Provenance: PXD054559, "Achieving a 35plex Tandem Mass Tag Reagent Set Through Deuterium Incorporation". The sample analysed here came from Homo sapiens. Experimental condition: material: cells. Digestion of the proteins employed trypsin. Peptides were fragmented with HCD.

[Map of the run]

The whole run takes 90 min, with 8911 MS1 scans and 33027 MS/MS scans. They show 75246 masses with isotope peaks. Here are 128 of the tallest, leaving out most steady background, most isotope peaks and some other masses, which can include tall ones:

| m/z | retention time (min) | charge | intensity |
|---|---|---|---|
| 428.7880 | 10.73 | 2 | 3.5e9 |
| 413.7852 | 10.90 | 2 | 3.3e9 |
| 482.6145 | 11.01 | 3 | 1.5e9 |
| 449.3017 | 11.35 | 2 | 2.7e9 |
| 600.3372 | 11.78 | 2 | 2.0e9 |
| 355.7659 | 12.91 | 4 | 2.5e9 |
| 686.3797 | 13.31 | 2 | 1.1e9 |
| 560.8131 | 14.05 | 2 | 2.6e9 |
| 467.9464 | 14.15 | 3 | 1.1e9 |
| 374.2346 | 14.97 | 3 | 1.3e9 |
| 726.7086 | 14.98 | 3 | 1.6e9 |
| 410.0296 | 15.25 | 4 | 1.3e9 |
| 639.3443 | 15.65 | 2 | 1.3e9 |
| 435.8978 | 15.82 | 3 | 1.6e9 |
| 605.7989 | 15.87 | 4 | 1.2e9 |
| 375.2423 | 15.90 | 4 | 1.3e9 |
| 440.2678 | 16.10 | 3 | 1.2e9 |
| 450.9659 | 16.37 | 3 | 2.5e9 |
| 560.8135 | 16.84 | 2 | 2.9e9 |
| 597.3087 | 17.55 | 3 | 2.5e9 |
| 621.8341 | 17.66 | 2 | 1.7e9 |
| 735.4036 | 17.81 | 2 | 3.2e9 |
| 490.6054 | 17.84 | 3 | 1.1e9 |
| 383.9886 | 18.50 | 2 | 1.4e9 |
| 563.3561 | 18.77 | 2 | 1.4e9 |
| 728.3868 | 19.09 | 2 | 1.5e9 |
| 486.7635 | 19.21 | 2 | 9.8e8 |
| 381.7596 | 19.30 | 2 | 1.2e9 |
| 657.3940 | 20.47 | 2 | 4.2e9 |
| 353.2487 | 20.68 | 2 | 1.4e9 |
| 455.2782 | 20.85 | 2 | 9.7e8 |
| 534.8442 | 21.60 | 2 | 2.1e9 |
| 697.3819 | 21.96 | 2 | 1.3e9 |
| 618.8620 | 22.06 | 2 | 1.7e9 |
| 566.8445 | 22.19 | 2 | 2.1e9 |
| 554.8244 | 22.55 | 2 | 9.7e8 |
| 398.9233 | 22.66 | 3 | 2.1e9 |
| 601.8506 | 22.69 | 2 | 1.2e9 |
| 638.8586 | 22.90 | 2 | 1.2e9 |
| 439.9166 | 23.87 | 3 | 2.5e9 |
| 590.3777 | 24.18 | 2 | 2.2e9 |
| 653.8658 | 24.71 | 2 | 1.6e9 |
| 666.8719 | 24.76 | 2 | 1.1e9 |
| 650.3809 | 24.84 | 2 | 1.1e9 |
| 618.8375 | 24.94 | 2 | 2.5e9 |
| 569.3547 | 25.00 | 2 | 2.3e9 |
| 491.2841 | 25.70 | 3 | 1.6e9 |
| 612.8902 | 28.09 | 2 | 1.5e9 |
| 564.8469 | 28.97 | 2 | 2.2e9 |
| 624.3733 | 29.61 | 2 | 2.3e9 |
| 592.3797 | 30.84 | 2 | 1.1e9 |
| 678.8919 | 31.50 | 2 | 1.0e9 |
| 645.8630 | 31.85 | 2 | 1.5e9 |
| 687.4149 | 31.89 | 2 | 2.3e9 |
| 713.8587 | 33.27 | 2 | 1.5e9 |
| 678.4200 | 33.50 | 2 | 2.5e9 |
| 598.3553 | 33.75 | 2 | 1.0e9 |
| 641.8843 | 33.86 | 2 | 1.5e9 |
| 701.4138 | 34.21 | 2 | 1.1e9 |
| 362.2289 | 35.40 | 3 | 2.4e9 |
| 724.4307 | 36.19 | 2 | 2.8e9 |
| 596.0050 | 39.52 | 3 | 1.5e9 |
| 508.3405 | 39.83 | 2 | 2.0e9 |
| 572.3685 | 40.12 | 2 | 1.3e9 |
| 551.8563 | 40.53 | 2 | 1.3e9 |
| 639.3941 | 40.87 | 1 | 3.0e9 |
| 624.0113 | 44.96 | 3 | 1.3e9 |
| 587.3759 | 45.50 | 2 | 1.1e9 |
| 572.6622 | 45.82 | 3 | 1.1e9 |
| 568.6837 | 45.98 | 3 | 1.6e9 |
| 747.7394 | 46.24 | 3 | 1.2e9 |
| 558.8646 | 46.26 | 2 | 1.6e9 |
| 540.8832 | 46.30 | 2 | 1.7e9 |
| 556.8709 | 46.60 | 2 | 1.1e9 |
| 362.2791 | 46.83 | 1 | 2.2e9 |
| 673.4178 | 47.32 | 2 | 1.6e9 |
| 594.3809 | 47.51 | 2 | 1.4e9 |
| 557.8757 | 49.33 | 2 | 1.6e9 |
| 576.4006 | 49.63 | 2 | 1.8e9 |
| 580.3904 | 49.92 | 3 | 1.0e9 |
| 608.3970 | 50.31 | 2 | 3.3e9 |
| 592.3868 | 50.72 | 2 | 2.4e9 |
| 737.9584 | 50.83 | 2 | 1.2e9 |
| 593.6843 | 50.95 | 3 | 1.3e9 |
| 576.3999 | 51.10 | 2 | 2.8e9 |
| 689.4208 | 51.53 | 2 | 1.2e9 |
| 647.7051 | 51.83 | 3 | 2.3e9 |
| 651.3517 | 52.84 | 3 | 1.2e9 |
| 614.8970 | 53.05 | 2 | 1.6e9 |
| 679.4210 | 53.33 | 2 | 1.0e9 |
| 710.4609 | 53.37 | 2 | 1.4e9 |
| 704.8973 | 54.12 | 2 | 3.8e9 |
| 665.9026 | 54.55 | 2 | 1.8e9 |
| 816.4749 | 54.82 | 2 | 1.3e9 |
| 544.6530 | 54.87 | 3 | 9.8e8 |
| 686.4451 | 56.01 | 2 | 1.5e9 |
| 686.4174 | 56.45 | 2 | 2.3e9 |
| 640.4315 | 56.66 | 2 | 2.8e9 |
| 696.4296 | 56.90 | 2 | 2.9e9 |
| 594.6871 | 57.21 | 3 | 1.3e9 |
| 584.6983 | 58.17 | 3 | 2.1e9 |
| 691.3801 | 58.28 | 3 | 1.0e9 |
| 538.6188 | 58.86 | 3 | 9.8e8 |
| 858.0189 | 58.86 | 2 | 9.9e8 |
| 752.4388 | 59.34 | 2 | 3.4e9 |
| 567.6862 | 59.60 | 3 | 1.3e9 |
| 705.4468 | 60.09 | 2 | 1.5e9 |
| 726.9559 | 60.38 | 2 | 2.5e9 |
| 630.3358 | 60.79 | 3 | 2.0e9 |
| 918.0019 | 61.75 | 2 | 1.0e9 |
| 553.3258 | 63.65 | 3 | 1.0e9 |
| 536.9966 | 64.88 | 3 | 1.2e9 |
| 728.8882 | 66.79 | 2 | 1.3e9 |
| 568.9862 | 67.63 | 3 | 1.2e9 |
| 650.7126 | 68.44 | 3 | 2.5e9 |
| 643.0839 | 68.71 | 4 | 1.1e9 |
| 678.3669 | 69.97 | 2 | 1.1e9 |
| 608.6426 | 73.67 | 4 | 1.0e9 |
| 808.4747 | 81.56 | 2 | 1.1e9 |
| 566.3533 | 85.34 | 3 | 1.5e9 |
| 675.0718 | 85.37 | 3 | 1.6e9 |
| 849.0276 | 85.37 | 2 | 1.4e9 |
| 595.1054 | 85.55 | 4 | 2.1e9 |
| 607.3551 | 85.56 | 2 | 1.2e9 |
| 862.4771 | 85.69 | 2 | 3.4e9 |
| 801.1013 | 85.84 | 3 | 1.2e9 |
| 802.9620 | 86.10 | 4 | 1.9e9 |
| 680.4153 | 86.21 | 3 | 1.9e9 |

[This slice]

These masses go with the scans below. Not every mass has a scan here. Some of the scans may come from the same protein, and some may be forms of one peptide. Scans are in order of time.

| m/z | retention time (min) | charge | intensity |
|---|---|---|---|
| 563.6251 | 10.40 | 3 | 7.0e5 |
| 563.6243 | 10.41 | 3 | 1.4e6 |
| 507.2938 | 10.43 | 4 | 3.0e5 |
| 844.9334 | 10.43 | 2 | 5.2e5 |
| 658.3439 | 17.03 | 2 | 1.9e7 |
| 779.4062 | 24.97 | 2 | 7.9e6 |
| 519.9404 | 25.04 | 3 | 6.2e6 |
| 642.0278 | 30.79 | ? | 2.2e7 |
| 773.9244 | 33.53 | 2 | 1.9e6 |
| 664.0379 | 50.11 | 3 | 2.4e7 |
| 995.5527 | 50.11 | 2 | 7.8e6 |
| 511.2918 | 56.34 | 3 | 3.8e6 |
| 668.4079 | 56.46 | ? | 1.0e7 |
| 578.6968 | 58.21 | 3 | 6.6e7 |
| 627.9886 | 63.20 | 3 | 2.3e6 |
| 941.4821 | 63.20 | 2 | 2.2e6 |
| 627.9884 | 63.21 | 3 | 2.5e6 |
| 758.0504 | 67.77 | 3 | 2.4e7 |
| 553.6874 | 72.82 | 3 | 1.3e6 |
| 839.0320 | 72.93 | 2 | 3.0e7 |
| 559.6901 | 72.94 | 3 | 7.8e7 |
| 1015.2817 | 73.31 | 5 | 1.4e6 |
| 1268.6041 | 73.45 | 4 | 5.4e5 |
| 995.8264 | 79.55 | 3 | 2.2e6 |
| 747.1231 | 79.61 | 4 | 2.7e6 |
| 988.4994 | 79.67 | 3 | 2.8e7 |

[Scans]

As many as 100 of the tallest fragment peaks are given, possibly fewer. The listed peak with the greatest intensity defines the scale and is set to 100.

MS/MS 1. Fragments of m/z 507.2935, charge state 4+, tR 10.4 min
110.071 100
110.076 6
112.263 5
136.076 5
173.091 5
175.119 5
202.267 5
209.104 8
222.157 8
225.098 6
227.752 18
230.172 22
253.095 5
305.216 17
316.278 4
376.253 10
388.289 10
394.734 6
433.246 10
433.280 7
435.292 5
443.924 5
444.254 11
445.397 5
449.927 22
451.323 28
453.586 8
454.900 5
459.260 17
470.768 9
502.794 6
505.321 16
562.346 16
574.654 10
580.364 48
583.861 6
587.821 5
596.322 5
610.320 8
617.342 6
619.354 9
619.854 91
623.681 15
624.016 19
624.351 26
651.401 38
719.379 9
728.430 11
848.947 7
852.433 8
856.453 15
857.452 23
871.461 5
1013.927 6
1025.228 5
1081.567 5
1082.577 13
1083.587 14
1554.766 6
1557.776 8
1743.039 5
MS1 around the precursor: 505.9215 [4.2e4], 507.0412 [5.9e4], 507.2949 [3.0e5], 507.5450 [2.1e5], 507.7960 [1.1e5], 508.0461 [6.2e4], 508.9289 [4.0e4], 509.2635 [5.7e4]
ID: [TMTpro]-AGSGK[TMTpro]NDHAEK[TMTpro]
ID confidence: 99%
From: Ran-specific GTPase-activating protein (RANBP1, P43487)
Peak annotations:
451.32	y1
580.36	y2
651.40	y3
394.73	y4++
376.25	b1
433.28	b2
505.32	b5++
562.35	b6++
619.85	b7++
459.26	b8+++
502.79	parent-H2O++++
209.10	int(HA)
225.10	int(DH-CO)
253.10	int(DH)
110.07	immonium H
305.22	cleaved tag

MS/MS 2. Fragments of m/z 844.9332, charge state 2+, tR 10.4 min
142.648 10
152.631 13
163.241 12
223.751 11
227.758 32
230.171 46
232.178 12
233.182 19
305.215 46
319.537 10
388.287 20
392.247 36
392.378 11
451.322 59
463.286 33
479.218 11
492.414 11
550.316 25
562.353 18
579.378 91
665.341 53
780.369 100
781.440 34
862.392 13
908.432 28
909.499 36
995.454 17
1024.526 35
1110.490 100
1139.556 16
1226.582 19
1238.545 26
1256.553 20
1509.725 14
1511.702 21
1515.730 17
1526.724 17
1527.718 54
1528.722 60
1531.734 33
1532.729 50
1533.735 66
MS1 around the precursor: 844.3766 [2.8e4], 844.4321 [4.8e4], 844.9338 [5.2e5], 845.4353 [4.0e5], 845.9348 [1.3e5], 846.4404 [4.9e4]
ID: [TMTpro]-SASDDQSDQK[TMTpro]
ID confidence: 99%
From: Prolyl 4-hydroxylase subunit alpha-1 (P4HA1, P13674)
Peak annotations:
451.32	y1
579.38	y2
781.44	y4
909.50	y5
1024.53	y6
1139.56	y7
1226.58	y8
392.25	b1
463.29	b2
550.32	b3
665.34	b4
780.37	b5
908.43	b6
995.45	b7
1110.49	b8
1238.55	b9
562.35	y2-NH3
305.22	cleaved tag

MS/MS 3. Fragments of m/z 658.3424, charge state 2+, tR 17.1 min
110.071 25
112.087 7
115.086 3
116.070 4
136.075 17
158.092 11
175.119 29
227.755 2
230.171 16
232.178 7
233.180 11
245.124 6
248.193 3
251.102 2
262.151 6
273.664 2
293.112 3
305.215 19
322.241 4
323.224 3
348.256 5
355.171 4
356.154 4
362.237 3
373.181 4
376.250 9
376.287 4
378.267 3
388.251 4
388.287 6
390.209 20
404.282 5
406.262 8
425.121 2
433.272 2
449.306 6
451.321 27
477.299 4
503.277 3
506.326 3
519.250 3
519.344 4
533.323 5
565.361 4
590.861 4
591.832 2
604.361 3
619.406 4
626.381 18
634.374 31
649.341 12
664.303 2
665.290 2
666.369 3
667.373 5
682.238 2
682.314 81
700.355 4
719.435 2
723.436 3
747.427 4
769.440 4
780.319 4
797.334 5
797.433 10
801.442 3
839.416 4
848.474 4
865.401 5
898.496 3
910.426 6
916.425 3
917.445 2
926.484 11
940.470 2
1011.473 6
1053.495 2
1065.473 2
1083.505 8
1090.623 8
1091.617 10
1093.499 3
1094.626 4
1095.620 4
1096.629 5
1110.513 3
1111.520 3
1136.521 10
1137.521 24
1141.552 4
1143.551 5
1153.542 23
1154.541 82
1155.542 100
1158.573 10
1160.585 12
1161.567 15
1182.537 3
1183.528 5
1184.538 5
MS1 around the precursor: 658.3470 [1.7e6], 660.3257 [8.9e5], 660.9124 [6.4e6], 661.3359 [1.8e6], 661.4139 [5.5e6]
ID: [TMTpro]-TLDYEQSR
ID confidence: 99%
From: Protocadherin Fat 1 (FAT1, Q14517)
Peak annotations:
175.12	y1
262.15	y2
390.21	y3
519.25	y4
682.31	y5
797.33	y6
910.43	y7
406.26	b1
519.34	b2
634.37	b3
797.43	b4
926.48	b5
1141.55	b7
158.09	y1-NH3
245.12	y2-NH3
373.18	y3-NH3
664.30	y5-H2O
665.29	y5-NH3
780.32	y6-NH3
378.27	a1
769.44	a4
649.34	parent-H2O++
112.09	immonium R-NH3
136.08	immonium Y
305.22	cleaved tag

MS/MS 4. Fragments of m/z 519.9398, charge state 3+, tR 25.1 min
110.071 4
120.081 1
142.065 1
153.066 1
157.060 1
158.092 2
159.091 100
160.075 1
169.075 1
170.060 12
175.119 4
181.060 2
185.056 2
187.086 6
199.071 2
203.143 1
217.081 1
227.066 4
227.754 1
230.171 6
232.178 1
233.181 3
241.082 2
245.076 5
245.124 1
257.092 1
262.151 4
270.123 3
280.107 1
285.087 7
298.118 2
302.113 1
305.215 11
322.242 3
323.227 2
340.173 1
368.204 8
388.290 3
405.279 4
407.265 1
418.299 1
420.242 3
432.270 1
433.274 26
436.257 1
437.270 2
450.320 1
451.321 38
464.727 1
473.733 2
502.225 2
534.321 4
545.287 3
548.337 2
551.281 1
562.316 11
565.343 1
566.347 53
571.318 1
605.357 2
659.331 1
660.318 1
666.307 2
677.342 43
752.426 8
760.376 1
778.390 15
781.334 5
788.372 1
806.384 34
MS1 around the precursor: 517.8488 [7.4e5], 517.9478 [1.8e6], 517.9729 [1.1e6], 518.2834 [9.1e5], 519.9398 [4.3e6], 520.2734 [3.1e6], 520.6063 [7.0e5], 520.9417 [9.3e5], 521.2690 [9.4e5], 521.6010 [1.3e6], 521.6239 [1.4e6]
ID: [TMTpro]-QEDEWDK[TMTpro]
ID confidence: 99%
From: Prolyl 4-hydroxylase subunit alpha-1 (P4HA1, P13674)
Peak annotations:
451.32	y1
566.35	y2
752.43	y3
433.27	b1
562.32	b2
677.34	b3
806.38	b4
548.34	y2-H2O
368.20	y3-NH3++
545.29	b2-NH3
659.33	b3-H2O
660.32	b3-NH3
788.37	b4-H2O
405.28	a1
534.32	a2
778.39	a4
217.08	int(ED-CO)
227.07	int(ED-H2O)
245.08	int(ED)
302.11	int(WD)
159.09	immonium W
305.22	cleaved tag

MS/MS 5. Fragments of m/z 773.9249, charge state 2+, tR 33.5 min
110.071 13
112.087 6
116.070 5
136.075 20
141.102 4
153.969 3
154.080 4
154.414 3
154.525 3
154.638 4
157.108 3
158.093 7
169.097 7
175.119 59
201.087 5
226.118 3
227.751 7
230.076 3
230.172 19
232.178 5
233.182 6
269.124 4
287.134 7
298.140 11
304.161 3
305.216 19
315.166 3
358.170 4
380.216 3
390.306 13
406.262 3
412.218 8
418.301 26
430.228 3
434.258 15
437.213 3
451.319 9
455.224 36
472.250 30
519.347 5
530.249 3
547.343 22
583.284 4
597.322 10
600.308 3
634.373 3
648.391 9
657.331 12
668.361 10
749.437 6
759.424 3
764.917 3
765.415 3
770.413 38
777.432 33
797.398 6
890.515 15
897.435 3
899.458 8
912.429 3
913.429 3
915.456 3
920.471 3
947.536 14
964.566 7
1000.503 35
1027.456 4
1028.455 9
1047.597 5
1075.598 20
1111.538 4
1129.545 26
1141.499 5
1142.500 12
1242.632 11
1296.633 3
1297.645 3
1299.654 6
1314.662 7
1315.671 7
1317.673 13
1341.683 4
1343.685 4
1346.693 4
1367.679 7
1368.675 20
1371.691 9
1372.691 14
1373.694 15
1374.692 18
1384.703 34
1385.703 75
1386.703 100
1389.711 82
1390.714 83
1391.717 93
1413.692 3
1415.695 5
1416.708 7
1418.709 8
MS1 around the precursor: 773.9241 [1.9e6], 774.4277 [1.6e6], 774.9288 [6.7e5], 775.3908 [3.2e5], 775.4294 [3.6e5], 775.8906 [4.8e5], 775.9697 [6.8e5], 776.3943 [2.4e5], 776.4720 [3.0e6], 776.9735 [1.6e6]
ID: [TMTpro]-LETELGQPAER
ID confidence: 99%
From: Myotubularin-related protein 5 (SBF1, O95248)
Peak annotations:
175.12	y1
304.16	y2
472.25	y4
600.31	y5
657.33	y6
770.41	y7
899.46	y8
1000.50	y9
1129.55	y10
418.30	b1
547.34	b2
648.39	b3
777.43	b4
890.52	b5
947.54	b6
1075.60	b7
157.11	y1-H2O
158.09	y1-NH3
287.13	y2-NH3
358.17	y3-NH3
455.22	y4-NH3
583.28	y5-NH3
1111.54	y10-H2O
759.42	b4-H2O
390.31	a1
519.35	a2
749.44	a4
1047.60	a7
764.92	parent-H2O++
765.42	parent-NH3++
298.14	int(PAE)
112.09	immonium R-NH3
305.22	cleaved tag

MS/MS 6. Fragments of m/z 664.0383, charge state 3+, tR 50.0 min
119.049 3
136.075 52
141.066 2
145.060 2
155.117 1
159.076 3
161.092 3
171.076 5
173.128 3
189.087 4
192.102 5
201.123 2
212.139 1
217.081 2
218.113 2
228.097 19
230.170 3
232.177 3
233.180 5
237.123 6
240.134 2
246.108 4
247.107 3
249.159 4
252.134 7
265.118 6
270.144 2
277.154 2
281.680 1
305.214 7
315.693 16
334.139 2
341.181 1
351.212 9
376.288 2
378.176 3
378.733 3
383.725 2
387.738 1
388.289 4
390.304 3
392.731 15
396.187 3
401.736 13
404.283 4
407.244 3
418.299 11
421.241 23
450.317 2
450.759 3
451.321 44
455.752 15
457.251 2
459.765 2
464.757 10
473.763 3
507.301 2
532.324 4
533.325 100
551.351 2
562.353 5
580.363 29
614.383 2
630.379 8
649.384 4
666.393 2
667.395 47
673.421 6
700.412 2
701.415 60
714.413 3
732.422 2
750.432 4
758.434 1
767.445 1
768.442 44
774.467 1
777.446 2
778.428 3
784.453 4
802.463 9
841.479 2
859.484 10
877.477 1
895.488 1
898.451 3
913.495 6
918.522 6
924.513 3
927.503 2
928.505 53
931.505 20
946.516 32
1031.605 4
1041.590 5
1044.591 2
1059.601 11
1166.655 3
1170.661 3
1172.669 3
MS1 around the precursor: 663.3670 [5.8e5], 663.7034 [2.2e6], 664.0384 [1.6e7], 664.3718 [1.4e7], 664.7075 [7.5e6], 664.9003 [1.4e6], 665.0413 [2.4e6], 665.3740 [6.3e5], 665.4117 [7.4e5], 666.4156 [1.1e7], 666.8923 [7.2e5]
ID: [TMTpro]-LDPATGSLYTSEK[TMTpro]
ID confidence: 99%
From: Protocadherin Fat 1 (FAT1, Q14517)
Peak annotations:
451.32	y1
580.36	y2
667.40	y3
768.44	y4
931.51	y5
1044.59	y6
418.30	b1
533.33	b2
630.38	b3
701.42	b4
802.46	b5
859.48	b6
946.52	b7
1059.60	b8
562.35	y2-H2O
281.68	y2-H2O++
649.38	y3-H2O
750.43	y4-H2O
913.50	y5-H2O
457.25	y5-H2O++
784.45	b5-H2O
841.48	b6-H2O
928.51	b7-H2O
1041.59	b8-H2O
390.30	a1
673.42	a4
774.47	a5
918.52	a7
1031.61	a8
141.07	int(TG-H2O)
145.06	int(GS)
159.08	int(TG)
161.09	int(TS-CO)
171.08	int(TS-H2O)
173.13	int(SL-CO)
189.09	int(TS)
201.12	int(SL)
217.08	int(SE)
228.10	int(TGS-H2O)
237.12	int(YT-CO)
246.11	int(TGS)
247.11	int(YT-H2O)
249.16	int(LY-CO)
252.13	int(PAT-H2O)
265.12	int(YT)
270.14	int(PAT)
277.15	int(LY)
136.08	immonium Y
305.21	cleaved tag

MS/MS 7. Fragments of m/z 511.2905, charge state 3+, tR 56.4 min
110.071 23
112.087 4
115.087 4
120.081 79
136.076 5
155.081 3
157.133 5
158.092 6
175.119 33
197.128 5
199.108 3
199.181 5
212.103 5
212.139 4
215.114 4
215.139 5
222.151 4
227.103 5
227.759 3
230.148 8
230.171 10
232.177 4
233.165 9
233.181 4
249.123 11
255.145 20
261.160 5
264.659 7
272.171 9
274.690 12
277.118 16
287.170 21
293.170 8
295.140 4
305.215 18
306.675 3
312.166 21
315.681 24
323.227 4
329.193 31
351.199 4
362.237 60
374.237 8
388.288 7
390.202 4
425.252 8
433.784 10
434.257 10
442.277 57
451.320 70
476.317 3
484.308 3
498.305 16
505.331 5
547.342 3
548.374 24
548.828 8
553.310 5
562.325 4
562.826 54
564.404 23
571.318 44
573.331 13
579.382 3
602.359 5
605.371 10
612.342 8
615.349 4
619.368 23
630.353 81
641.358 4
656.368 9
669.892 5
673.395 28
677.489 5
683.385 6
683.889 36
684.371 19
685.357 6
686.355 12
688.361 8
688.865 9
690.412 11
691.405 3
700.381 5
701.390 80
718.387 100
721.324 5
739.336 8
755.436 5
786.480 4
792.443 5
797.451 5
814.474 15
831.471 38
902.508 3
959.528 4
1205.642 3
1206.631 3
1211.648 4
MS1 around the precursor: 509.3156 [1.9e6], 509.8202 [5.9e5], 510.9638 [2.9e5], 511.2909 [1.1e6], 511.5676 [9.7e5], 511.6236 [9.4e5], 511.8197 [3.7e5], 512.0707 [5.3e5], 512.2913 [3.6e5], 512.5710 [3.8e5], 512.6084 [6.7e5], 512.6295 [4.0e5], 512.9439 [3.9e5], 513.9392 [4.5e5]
ID: [TMTpro]-GPNGAIFELGPR
ID confidence: 99%
From: Protoporphyrinogen oxidase (PPOX, P50336)
Peak annotations:
175.12	y1
272.17	y2
329.19	y3
442.28	y4
571.32	y5
718.39	y6
831.47	y7
902.51	y8
959.53	y9
362.24	b1
573.33	b3
630.35	b4
701.39	b5
814.47	b6
158.09	y1-NH3
255.15	y2-NH3
312.17	y3-NH3
425.25	y4-NH3
553.31	y5-H2O
700.38	y6-H2O
612.34	b4-H2O
683.39	b5-H2O
797.45	b6-NH3
602.36	a4
673.40	a5
786.48	a6
155.08	int(GP)
212.10	int(PN)
233.17	int(IF-CO)
249.12	int(FE-CO)
261.16	int(IF)
277.12	int(FE)
390.20	int(IFE)
112.09	immonium R-NH3
120.08	immonium F
305.22	cleaved tag

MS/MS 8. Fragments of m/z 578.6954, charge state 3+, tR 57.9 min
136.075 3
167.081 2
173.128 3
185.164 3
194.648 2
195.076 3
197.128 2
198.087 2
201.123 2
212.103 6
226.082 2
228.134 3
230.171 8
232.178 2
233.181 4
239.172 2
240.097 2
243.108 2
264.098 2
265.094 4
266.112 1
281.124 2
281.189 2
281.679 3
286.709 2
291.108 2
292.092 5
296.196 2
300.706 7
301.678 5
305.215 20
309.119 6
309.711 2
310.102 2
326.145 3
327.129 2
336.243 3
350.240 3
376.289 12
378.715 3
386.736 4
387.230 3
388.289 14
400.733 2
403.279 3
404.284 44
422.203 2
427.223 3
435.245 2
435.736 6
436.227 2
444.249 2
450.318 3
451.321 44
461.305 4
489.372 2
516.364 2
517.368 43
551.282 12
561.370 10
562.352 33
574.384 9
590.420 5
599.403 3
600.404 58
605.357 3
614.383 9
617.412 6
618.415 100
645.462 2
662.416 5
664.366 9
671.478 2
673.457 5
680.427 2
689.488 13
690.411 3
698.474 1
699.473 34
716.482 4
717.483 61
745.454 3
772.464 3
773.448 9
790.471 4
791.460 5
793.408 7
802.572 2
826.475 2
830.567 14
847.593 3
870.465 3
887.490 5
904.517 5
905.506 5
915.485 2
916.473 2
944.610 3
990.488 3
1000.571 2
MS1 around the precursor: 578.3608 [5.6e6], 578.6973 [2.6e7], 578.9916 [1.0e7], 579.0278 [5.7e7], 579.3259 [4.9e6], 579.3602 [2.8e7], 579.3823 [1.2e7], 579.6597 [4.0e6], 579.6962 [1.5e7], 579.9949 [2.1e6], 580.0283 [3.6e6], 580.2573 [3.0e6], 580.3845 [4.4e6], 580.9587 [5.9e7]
ID: no peptide assigned

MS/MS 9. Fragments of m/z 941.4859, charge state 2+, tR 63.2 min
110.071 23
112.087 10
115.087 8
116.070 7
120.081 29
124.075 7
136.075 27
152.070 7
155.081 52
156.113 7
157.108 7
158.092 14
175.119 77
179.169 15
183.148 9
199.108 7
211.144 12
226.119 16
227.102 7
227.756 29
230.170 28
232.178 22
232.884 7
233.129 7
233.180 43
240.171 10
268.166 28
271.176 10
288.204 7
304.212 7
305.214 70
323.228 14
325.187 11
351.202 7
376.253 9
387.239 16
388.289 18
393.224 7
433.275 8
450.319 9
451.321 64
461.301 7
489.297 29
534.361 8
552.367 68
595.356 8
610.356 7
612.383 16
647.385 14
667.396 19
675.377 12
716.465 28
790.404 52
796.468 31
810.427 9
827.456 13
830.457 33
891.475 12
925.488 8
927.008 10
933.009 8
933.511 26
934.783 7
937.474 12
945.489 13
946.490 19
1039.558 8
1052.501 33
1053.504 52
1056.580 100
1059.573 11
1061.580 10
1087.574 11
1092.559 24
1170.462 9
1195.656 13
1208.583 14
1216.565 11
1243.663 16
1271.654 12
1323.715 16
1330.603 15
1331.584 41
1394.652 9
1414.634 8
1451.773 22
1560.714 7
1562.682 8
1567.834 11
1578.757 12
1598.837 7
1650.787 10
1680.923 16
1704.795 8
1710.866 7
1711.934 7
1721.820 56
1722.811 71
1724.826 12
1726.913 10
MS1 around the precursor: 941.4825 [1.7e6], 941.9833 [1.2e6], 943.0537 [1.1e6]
ID: [TMTpro]-PSWDFDYDTK[TMTpro]
ID confidence: 90%
From: Protocadherin Fat 1 (FAT1, Q14517)
Peak annotations:
451.32	y1
552.37	y2
667.40	y3
830.46	y4
945.49	y5
1092.56	y6
489.30	b2
675.38	b3
790.40	b4
937.47	b5
1052.50	b6
1330.60	b8
534.36	y2-H2O
461.30	a2
647.39	a3
120.08	immonium F
136.08	immonium Y
305.21	cleaved tag

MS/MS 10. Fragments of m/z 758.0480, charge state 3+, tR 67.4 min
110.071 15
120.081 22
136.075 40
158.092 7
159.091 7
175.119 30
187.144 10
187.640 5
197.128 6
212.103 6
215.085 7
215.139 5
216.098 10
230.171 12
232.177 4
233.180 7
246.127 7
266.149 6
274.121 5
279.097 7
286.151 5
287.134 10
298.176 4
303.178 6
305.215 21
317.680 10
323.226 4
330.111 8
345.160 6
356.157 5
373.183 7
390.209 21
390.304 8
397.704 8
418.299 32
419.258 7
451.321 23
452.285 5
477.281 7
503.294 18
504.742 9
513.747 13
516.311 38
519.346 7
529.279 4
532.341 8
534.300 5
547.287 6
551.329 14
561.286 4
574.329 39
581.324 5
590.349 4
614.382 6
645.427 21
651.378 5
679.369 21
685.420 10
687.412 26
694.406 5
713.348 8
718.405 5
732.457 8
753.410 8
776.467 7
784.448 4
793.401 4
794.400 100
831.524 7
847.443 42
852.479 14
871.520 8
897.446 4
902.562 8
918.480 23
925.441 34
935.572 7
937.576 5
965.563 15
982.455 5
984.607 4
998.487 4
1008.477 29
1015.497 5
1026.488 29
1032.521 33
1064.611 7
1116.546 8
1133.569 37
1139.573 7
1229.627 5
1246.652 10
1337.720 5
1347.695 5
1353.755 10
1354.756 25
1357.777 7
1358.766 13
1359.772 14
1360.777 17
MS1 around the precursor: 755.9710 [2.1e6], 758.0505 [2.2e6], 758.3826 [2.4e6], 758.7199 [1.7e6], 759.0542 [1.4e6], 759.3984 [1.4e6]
ID: [TMTpro]-PNYDMTLTNAC[Carbamidomethyl]IALSQR
ID confidence: 99%
From: Leukotriene A-4 hydrolase (LTA4H, P09960)
Peak annotations:
175.12	y1
303.18	y2
390.21	y3
503.29	y4
574.33	y5
687.41	y6
847.44	y7
918.48	y8
1032.52	y9
1133.57	y10
1246.65	y11
1347.70	y12
516.31	b2
679.37	b3
794.40	b4
925.44	b5
1026.49	b6
1139.57	b7
158.09	y1-NH3
286.15	y2-NH3
373.18	y3-NH3
1015.50	y9-NH3
1116.55	y10-NH3
1229.63	y11-NH3
1008.48	b6-H2O
651.38	a3
897.45	a5
998.49	a6
187.14	int(TL-CO)
197.13	int(TL-H2O)
215.14	int(TL)
216.10	int(TN)
246.13	int(C[Carbamidomethyl]I-CO)
274.12	int(C[Carbamidomethyl]I)
279.10	int(YD)
287.13	int(TNA)
345.16	int(AC[Carbamidomethyl]I)
136.08	immonium Y
305.22	cleaved tag

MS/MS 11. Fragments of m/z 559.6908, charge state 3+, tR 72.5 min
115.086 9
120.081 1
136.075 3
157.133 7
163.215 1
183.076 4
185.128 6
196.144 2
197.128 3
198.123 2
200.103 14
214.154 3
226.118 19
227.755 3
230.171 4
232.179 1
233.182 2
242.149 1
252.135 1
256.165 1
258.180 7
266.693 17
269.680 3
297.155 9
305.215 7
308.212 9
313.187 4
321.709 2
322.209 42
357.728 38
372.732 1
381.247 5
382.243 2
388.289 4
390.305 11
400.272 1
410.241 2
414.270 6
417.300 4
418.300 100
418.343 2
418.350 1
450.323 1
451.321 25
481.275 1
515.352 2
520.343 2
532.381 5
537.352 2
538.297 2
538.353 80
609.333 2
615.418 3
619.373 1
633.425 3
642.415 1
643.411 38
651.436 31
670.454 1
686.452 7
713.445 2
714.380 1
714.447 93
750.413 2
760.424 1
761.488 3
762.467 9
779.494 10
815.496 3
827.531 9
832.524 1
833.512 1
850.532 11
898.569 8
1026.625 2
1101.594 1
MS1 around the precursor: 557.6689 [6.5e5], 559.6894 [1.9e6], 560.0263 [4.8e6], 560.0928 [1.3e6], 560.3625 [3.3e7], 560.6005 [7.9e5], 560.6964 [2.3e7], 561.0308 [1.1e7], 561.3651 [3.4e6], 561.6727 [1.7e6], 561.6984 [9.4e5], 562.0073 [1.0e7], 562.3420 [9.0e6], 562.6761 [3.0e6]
ID: [TMTpro]-IPQAIAQLSK[TMTpro]
ID confidence: 99%
From: NADH dehydrogenase [ubiquinone] 1 alpha subcomplex subunit 9, mitochondrial (NDUFA9, Q16795)
Peak annotations:
451.32	y1
538.35	y2
269.68	y2++
651.44	y3
779.49	y4
850.53	y5
418.30	b1
515.35	b2
643.41	b3
714.45	b4
827.53	b5
898.57	b6
1026.63	b7
520.34	y2-H2O
633.43	y3-H2O
761.49	y4-H2O
762.47	y4-NH3
381.25	y4-H2O++
832.52	y5-H2O
833.51	y5-NH3
390.31	a1
615.42	a3
686.45	a4
157.13	int(AI-CO)
185.13	int(AI)
198.12	int(PQ-CO)
200.10	int(QA)
214.15	int(QL-CO)
226.12	int(PQ)
242.15	int(QL)
256.17	int(AIA)
297.16	int(PQA)
313.19	int(QAI)
410.24	int(PQAI)
481.28	int(PQAIA)
609.33	int(PQAIAQ)
305.22	cleaved tag

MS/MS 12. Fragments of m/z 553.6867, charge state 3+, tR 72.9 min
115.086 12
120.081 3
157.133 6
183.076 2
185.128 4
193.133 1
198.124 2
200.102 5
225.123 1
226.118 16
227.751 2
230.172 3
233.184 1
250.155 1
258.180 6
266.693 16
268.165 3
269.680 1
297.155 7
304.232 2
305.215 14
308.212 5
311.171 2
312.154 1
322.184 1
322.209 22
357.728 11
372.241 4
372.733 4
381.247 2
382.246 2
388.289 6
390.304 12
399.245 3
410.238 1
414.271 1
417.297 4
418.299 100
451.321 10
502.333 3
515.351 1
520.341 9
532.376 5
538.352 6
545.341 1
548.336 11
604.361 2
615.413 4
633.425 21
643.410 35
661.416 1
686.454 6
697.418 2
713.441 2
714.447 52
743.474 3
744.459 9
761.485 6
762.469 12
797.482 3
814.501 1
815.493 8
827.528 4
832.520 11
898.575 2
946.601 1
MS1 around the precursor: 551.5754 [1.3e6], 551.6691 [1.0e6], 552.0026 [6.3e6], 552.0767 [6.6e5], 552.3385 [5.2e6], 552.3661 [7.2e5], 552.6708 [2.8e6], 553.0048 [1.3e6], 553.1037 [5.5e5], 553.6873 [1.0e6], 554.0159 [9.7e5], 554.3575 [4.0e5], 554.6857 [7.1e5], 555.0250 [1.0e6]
ID: no confident match

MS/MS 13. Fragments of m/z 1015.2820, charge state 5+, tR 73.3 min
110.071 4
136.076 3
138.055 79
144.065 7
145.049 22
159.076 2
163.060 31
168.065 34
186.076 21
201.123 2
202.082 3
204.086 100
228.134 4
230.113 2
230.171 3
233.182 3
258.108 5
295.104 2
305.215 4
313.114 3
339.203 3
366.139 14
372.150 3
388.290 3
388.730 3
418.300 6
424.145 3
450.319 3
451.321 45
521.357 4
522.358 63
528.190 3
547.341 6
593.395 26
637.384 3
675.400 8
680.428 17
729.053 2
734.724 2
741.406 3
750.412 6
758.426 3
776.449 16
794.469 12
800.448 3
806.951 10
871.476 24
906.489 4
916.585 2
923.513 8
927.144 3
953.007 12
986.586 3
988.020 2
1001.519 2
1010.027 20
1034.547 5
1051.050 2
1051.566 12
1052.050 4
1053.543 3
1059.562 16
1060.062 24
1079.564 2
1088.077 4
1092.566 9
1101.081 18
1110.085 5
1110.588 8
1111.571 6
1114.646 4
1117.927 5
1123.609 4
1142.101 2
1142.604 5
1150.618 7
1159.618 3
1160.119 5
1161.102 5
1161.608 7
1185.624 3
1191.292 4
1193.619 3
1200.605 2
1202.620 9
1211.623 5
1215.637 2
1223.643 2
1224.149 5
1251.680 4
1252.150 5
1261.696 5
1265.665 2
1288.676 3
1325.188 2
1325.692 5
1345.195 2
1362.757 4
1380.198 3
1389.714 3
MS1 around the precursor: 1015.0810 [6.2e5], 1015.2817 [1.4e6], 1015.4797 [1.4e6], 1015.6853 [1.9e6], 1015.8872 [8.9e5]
ID: [TMTpro]-LEQTPLQFTHLEYN[Glycan:HexNAc2Hex8]VTVQENSAAK[TMTpro] with an M+1 precursor
ID confidence: 90%
From: Protocadherin Fat 1 (FAT1, Q14517)
Peak annotations:
451.32	y1
522.36	y2
593.40	y3
680.43	y4
794.47	y5
923.51	y6
1051.57	y7
1251.68	y9
418.30	b1
547.34	b2
675.40	b3
776.45	b4
986.59	b6
1114.65	b7
1362.76	b9
750.41	b10++
806.95	b11++
871.48	b12++
953.01	b13++
1010.03	b14++
1059.56	b15++
1110.09	b16++
1159.62	b17++
1223.64	b18++
1345.20	b20++
388.73	y5-H2O++
906.49	y6-NH3
1034.55	y7-NH3
1288.68	y20-NH3++
741.41	b10-H2O++
1001.52	b14-NH3++
1051.05	b15-NH3++
1101.08	b16-H2O++
1380.20	b21-NH3++
138.06	ox HexNAc fragment
144.07	ox HexNAc fragment
168.07	ox HexNAc-2H2O
186.08	ox HexNAc-H2O
204.09	ox HexNAc
366.14	ox HexHexNAc
528.19	ox Hex2HexNAc
1123.61	Y0+++
1191.29	Y1+++
159.08	int(SA)
201.12	int(VT)
202.08	int(NS)
228.13	int(VQ)
230.11	int(QT)
258.11	int(EQ)
339.20	int(PLQ)
372.15	int(QEN)
110.07	immonium H
136.08	immonium Y
305.22	cleaved tag
1060.06	b15++ isotope
1110.59	b16++ isotope
1160.12	b17++ isotope
1224.15	b18++ isotope

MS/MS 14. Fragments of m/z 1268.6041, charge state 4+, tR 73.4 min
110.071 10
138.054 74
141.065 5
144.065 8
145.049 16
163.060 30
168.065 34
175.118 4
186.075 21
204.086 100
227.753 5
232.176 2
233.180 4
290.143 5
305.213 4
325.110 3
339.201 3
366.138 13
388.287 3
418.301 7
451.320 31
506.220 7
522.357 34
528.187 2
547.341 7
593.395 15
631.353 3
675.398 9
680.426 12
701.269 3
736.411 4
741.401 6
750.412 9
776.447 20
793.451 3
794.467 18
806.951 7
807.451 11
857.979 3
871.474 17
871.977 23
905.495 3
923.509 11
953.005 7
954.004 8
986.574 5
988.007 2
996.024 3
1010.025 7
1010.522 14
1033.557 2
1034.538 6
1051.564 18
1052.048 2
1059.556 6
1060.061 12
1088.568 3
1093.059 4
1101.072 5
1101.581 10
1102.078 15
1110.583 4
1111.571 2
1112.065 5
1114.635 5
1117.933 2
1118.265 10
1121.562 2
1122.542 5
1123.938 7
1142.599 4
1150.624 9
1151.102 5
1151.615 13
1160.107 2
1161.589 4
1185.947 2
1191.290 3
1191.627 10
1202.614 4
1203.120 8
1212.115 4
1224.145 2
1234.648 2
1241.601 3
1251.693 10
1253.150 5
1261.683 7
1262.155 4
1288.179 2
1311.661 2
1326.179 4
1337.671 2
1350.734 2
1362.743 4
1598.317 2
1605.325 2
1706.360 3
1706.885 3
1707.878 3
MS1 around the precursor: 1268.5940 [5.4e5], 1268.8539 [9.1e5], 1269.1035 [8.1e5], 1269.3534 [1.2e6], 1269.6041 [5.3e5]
ID: no reliable match

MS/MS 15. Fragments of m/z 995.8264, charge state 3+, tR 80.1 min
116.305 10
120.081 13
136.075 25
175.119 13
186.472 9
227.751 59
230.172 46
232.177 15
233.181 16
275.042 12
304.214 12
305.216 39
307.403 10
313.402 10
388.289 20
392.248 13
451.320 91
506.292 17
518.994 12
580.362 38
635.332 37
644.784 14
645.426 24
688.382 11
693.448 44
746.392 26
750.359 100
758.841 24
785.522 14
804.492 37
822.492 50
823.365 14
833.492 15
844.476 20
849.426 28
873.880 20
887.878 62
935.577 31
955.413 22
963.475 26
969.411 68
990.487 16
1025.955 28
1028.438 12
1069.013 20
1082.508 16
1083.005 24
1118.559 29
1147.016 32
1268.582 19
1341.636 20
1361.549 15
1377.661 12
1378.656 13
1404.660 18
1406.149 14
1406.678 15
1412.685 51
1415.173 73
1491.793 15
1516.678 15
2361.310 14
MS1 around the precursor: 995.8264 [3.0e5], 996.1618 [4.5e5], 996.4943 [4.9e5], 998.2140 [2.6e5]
ID: [TMTpro]-SNEDVNSSELDEEYLIELEK[TMTpro] with a sodium ion in place of a proton (+21.982 Da); the site is not settled
ID confidence: 90%
From: Tetratricopeptide repeat protein 1 (TTC1, Q99614)
Peak annotations:
451.32	y1
580.36	y2
693.45	y3
822.49	y4
935.58	y5
1118.56	y16++
392.25	b1
506.29	b2
635.33	b3
750.36	b4
849.43	b5
963.48	b6
1516.68	b11
136.08	immonium Y
305.22	cleaved tag

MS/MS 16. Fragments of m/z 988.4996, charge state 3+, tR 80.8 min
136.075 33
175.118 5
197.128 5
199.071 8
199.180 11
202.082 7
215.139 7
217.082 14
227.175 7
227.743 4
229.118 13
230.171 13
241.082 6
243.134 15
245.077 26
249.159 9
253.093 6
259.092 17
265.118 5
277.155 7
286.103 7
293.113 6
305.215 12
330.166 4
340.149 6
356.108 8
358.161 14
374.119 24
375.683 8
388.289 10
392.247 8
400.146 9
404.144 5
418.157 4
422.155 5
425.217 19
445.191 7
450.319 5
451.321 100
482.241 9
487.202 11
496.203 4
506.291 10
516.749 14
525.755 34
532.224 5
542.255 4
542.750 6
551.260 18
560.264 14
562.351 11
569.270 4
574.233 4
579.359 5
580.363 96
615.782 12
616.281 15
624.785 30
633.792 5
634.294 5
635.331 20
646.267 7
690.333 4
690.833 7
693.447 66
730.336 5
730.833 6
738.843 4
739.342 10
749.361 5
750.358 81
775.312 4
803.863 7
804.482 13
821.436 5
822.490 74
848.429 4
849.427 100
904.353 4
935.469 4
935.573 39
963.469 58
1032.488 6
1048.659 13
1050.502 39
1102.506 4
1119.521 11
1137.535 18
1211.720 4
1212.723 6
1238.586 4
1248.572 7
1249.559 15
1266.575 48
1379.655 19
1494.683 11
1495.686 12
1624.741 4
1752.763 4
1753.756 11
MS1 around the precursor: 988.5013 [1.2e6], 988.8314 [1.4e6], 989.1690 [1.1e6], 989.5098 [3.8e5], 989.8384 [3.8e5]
Relative to scan 15, the neutral mass is about 21.98 Da lighter. Recurring here: that scan's b4, b5, b6, y1, y2, y3, y4 and y5. Moved by the same mass: that scan's b11 to 1494.68.
ID: [TMTpro]-SNEDVNSSELDEEYLIELEK[TMTpro]
ID confidence: 99%
From: Tetratricopeptide repeat protein 1 (TTC1, Q99614)
Peak annotations:
451.32	y1
580.36	y2
693.45	y3
822.49	y4
935.57	y5
1048.66	y6
1211.72	y7
392.25	b1
506.29	b2
635.33	b3
750.36	b4
849.43	b5
963.47	b6
1050.50	b7
1137.54	b8
1266.58	b9
1379.66	b10
1494.68	b11
1752.76	b13
562.35	y2-H2O
804.48	y4-H2O
1032.49	b7-H2O
1119.52	b8-H2O
1248.57	b9-H2O
1249.56	b9-NH3
821.44	a5
935.47	a6
1238.59	a9
199.07	int(SE-H2O)
199.18	int(LI-CO)
202.08	int(NS)
215.14	int(EL-CO)
217.08	int(SE)
227.18	int(LI)
229.12	int(LD)
241.08	int(EE-H2O)
243.13	int(EL)
245.08	int(ED)
249.16	int(YL-CO)
259.09	int(EE)
265.12	int(EY-CO)
277.16	int(YL)
293.11	int(EY)
330.17	int(SEL)
340.15	int(ELD-H2O)
356.11	int(DEE-H2O)
358.16	int(ELD)
374.12	int(DEE)
404.14	int(EEY-H2O)
418.16	int(NSSE)
422.16	int(EEY)
445.19	int(SELD)
487.20	int(ELDE)
136.08	immonium Y
305.22	cleaved tag
1495.69	b11 isotope

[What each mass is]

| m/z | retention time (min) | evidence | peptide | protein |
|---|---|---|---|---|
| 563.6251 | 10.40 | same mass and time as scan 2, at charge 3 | [TMTpro]-SASDDQSDQK[TMTpro] | P4HA1 |
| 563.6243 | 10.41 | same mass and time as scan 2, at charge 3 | [TMTpro]-SASDDQSDQK[TMTpro] | P4HA1 |
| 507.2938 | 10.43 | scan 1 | [TMTpro]-AGSGK[TMTpro]NDHAEK[TMTpro] | RANBP1 |
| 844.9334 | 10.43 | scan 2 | [TMTpro]-SASDDQSDQK[TMTpro] | P4HA1 |
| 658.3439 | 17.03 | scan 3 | [TMTpro]-TLDYEQSR | FAT1 |
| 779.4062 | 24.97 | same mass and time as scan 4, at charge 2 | [TMTpro]-QEDEWDK[TMTpro] | P4HA1 |
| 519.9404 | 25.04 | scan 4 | [TMTpro]-QEDEWDK[TMTpro] | P4HA1 |
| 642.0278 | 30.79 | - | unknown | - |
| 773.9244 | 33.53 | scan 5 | [TMTpro]-LETELGQPAER | SBF1 |
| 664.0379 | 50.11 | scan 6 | [TMTpro]-LDPATGSLYTSEK[TMTpro] | FAT1 |
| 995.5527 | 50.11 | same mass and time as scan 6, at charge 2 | [TMTpro]-LDPATGSLYTSEK[TMTpro] | FAT1 |
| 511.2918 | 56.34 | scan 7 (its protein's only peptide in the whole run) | [TMTpro]-GPNGAIFELGPR | PPOX (rests on one peptide) |
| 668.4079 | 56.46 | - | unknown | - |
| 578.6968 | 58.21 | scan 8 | unknown | - |
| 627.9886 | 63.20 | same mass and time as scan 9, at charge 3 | [TMTpro]-PSWDFDYDTK[TMTpro] | FAT1 |
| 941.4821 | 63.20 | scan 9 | [TMTpro]-PSWDFDYDTK[TMTpro] | FAT1 |
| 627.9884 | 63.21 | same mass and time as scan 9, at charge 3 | [TMTpro]-PSWDFDYDTK[TMTpro] | FAT1 |
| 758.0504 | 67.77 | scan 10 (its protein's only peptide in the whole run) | [TMTpro]-PNYDMTLTNAC[Carbamidomethyl]IALSQR | LTA4H (rests on one peptide) |
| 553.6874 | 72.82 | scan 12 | unknown | - |
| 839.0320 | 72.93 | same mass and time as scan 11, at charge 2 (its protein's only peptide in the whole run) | [TMTpro]-IPQAIAQLSK[TMTpro] | NDUFA9 (rests on one peptide) |
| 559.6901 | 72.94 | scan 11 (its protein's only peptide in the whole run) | [TMTpro]-IPQAIAQLSK[TMTpro] | NDUFA9 (rests on one peptide) |
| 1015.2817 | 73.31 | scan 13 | [TMTpro]-LEQTPLQFTHLEYN[Glycan:HexNAc2Hex8]VTVQENSAAK[TMTpro] with an M+1 precursor | FAT1 |
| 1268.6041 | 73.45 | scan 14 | unknown | - |
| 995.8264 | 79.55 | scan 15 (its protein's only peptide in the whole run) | [TMTpro]-SNEDVNSSELDEEYLIELEK[TMTpro] with a sodium ion in place of a proton (+21.982 Da); the site is not settled | TTC1 (rests on one peptide) |
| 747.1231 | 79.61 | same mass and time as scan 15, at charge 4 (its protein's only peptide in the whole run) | [TMTpro]-SNEDVNSSELDEEYLIELEK[TMTpro] and a sodium ion in place of a proton (+21.982 Da), position not fixed by the fragments | TTC1 (rests on one peptide) |
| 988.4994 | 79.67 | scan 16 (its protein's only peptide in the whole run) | [TMTpro]-SNEDVNSSELDEEYLIELEK[TMTpro] | TTC1 (rests on one peptide) |

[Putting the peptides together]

- Scans 2 and 4: 2 peptides of Prolyl 4-hydroxylase subunit alpha-1 (P4HA1, P13674). These scans cover residues 261-270 and 328-334 of its 534 residues.
- Scans 3, 6, 9 and 13: 4 peptides of Protocadherin Fat 1 (FAT1, Q14517). These scans cover residues 27-50, 1507-1519, 2347-2354 and 4326-4335 of its 4588 residues.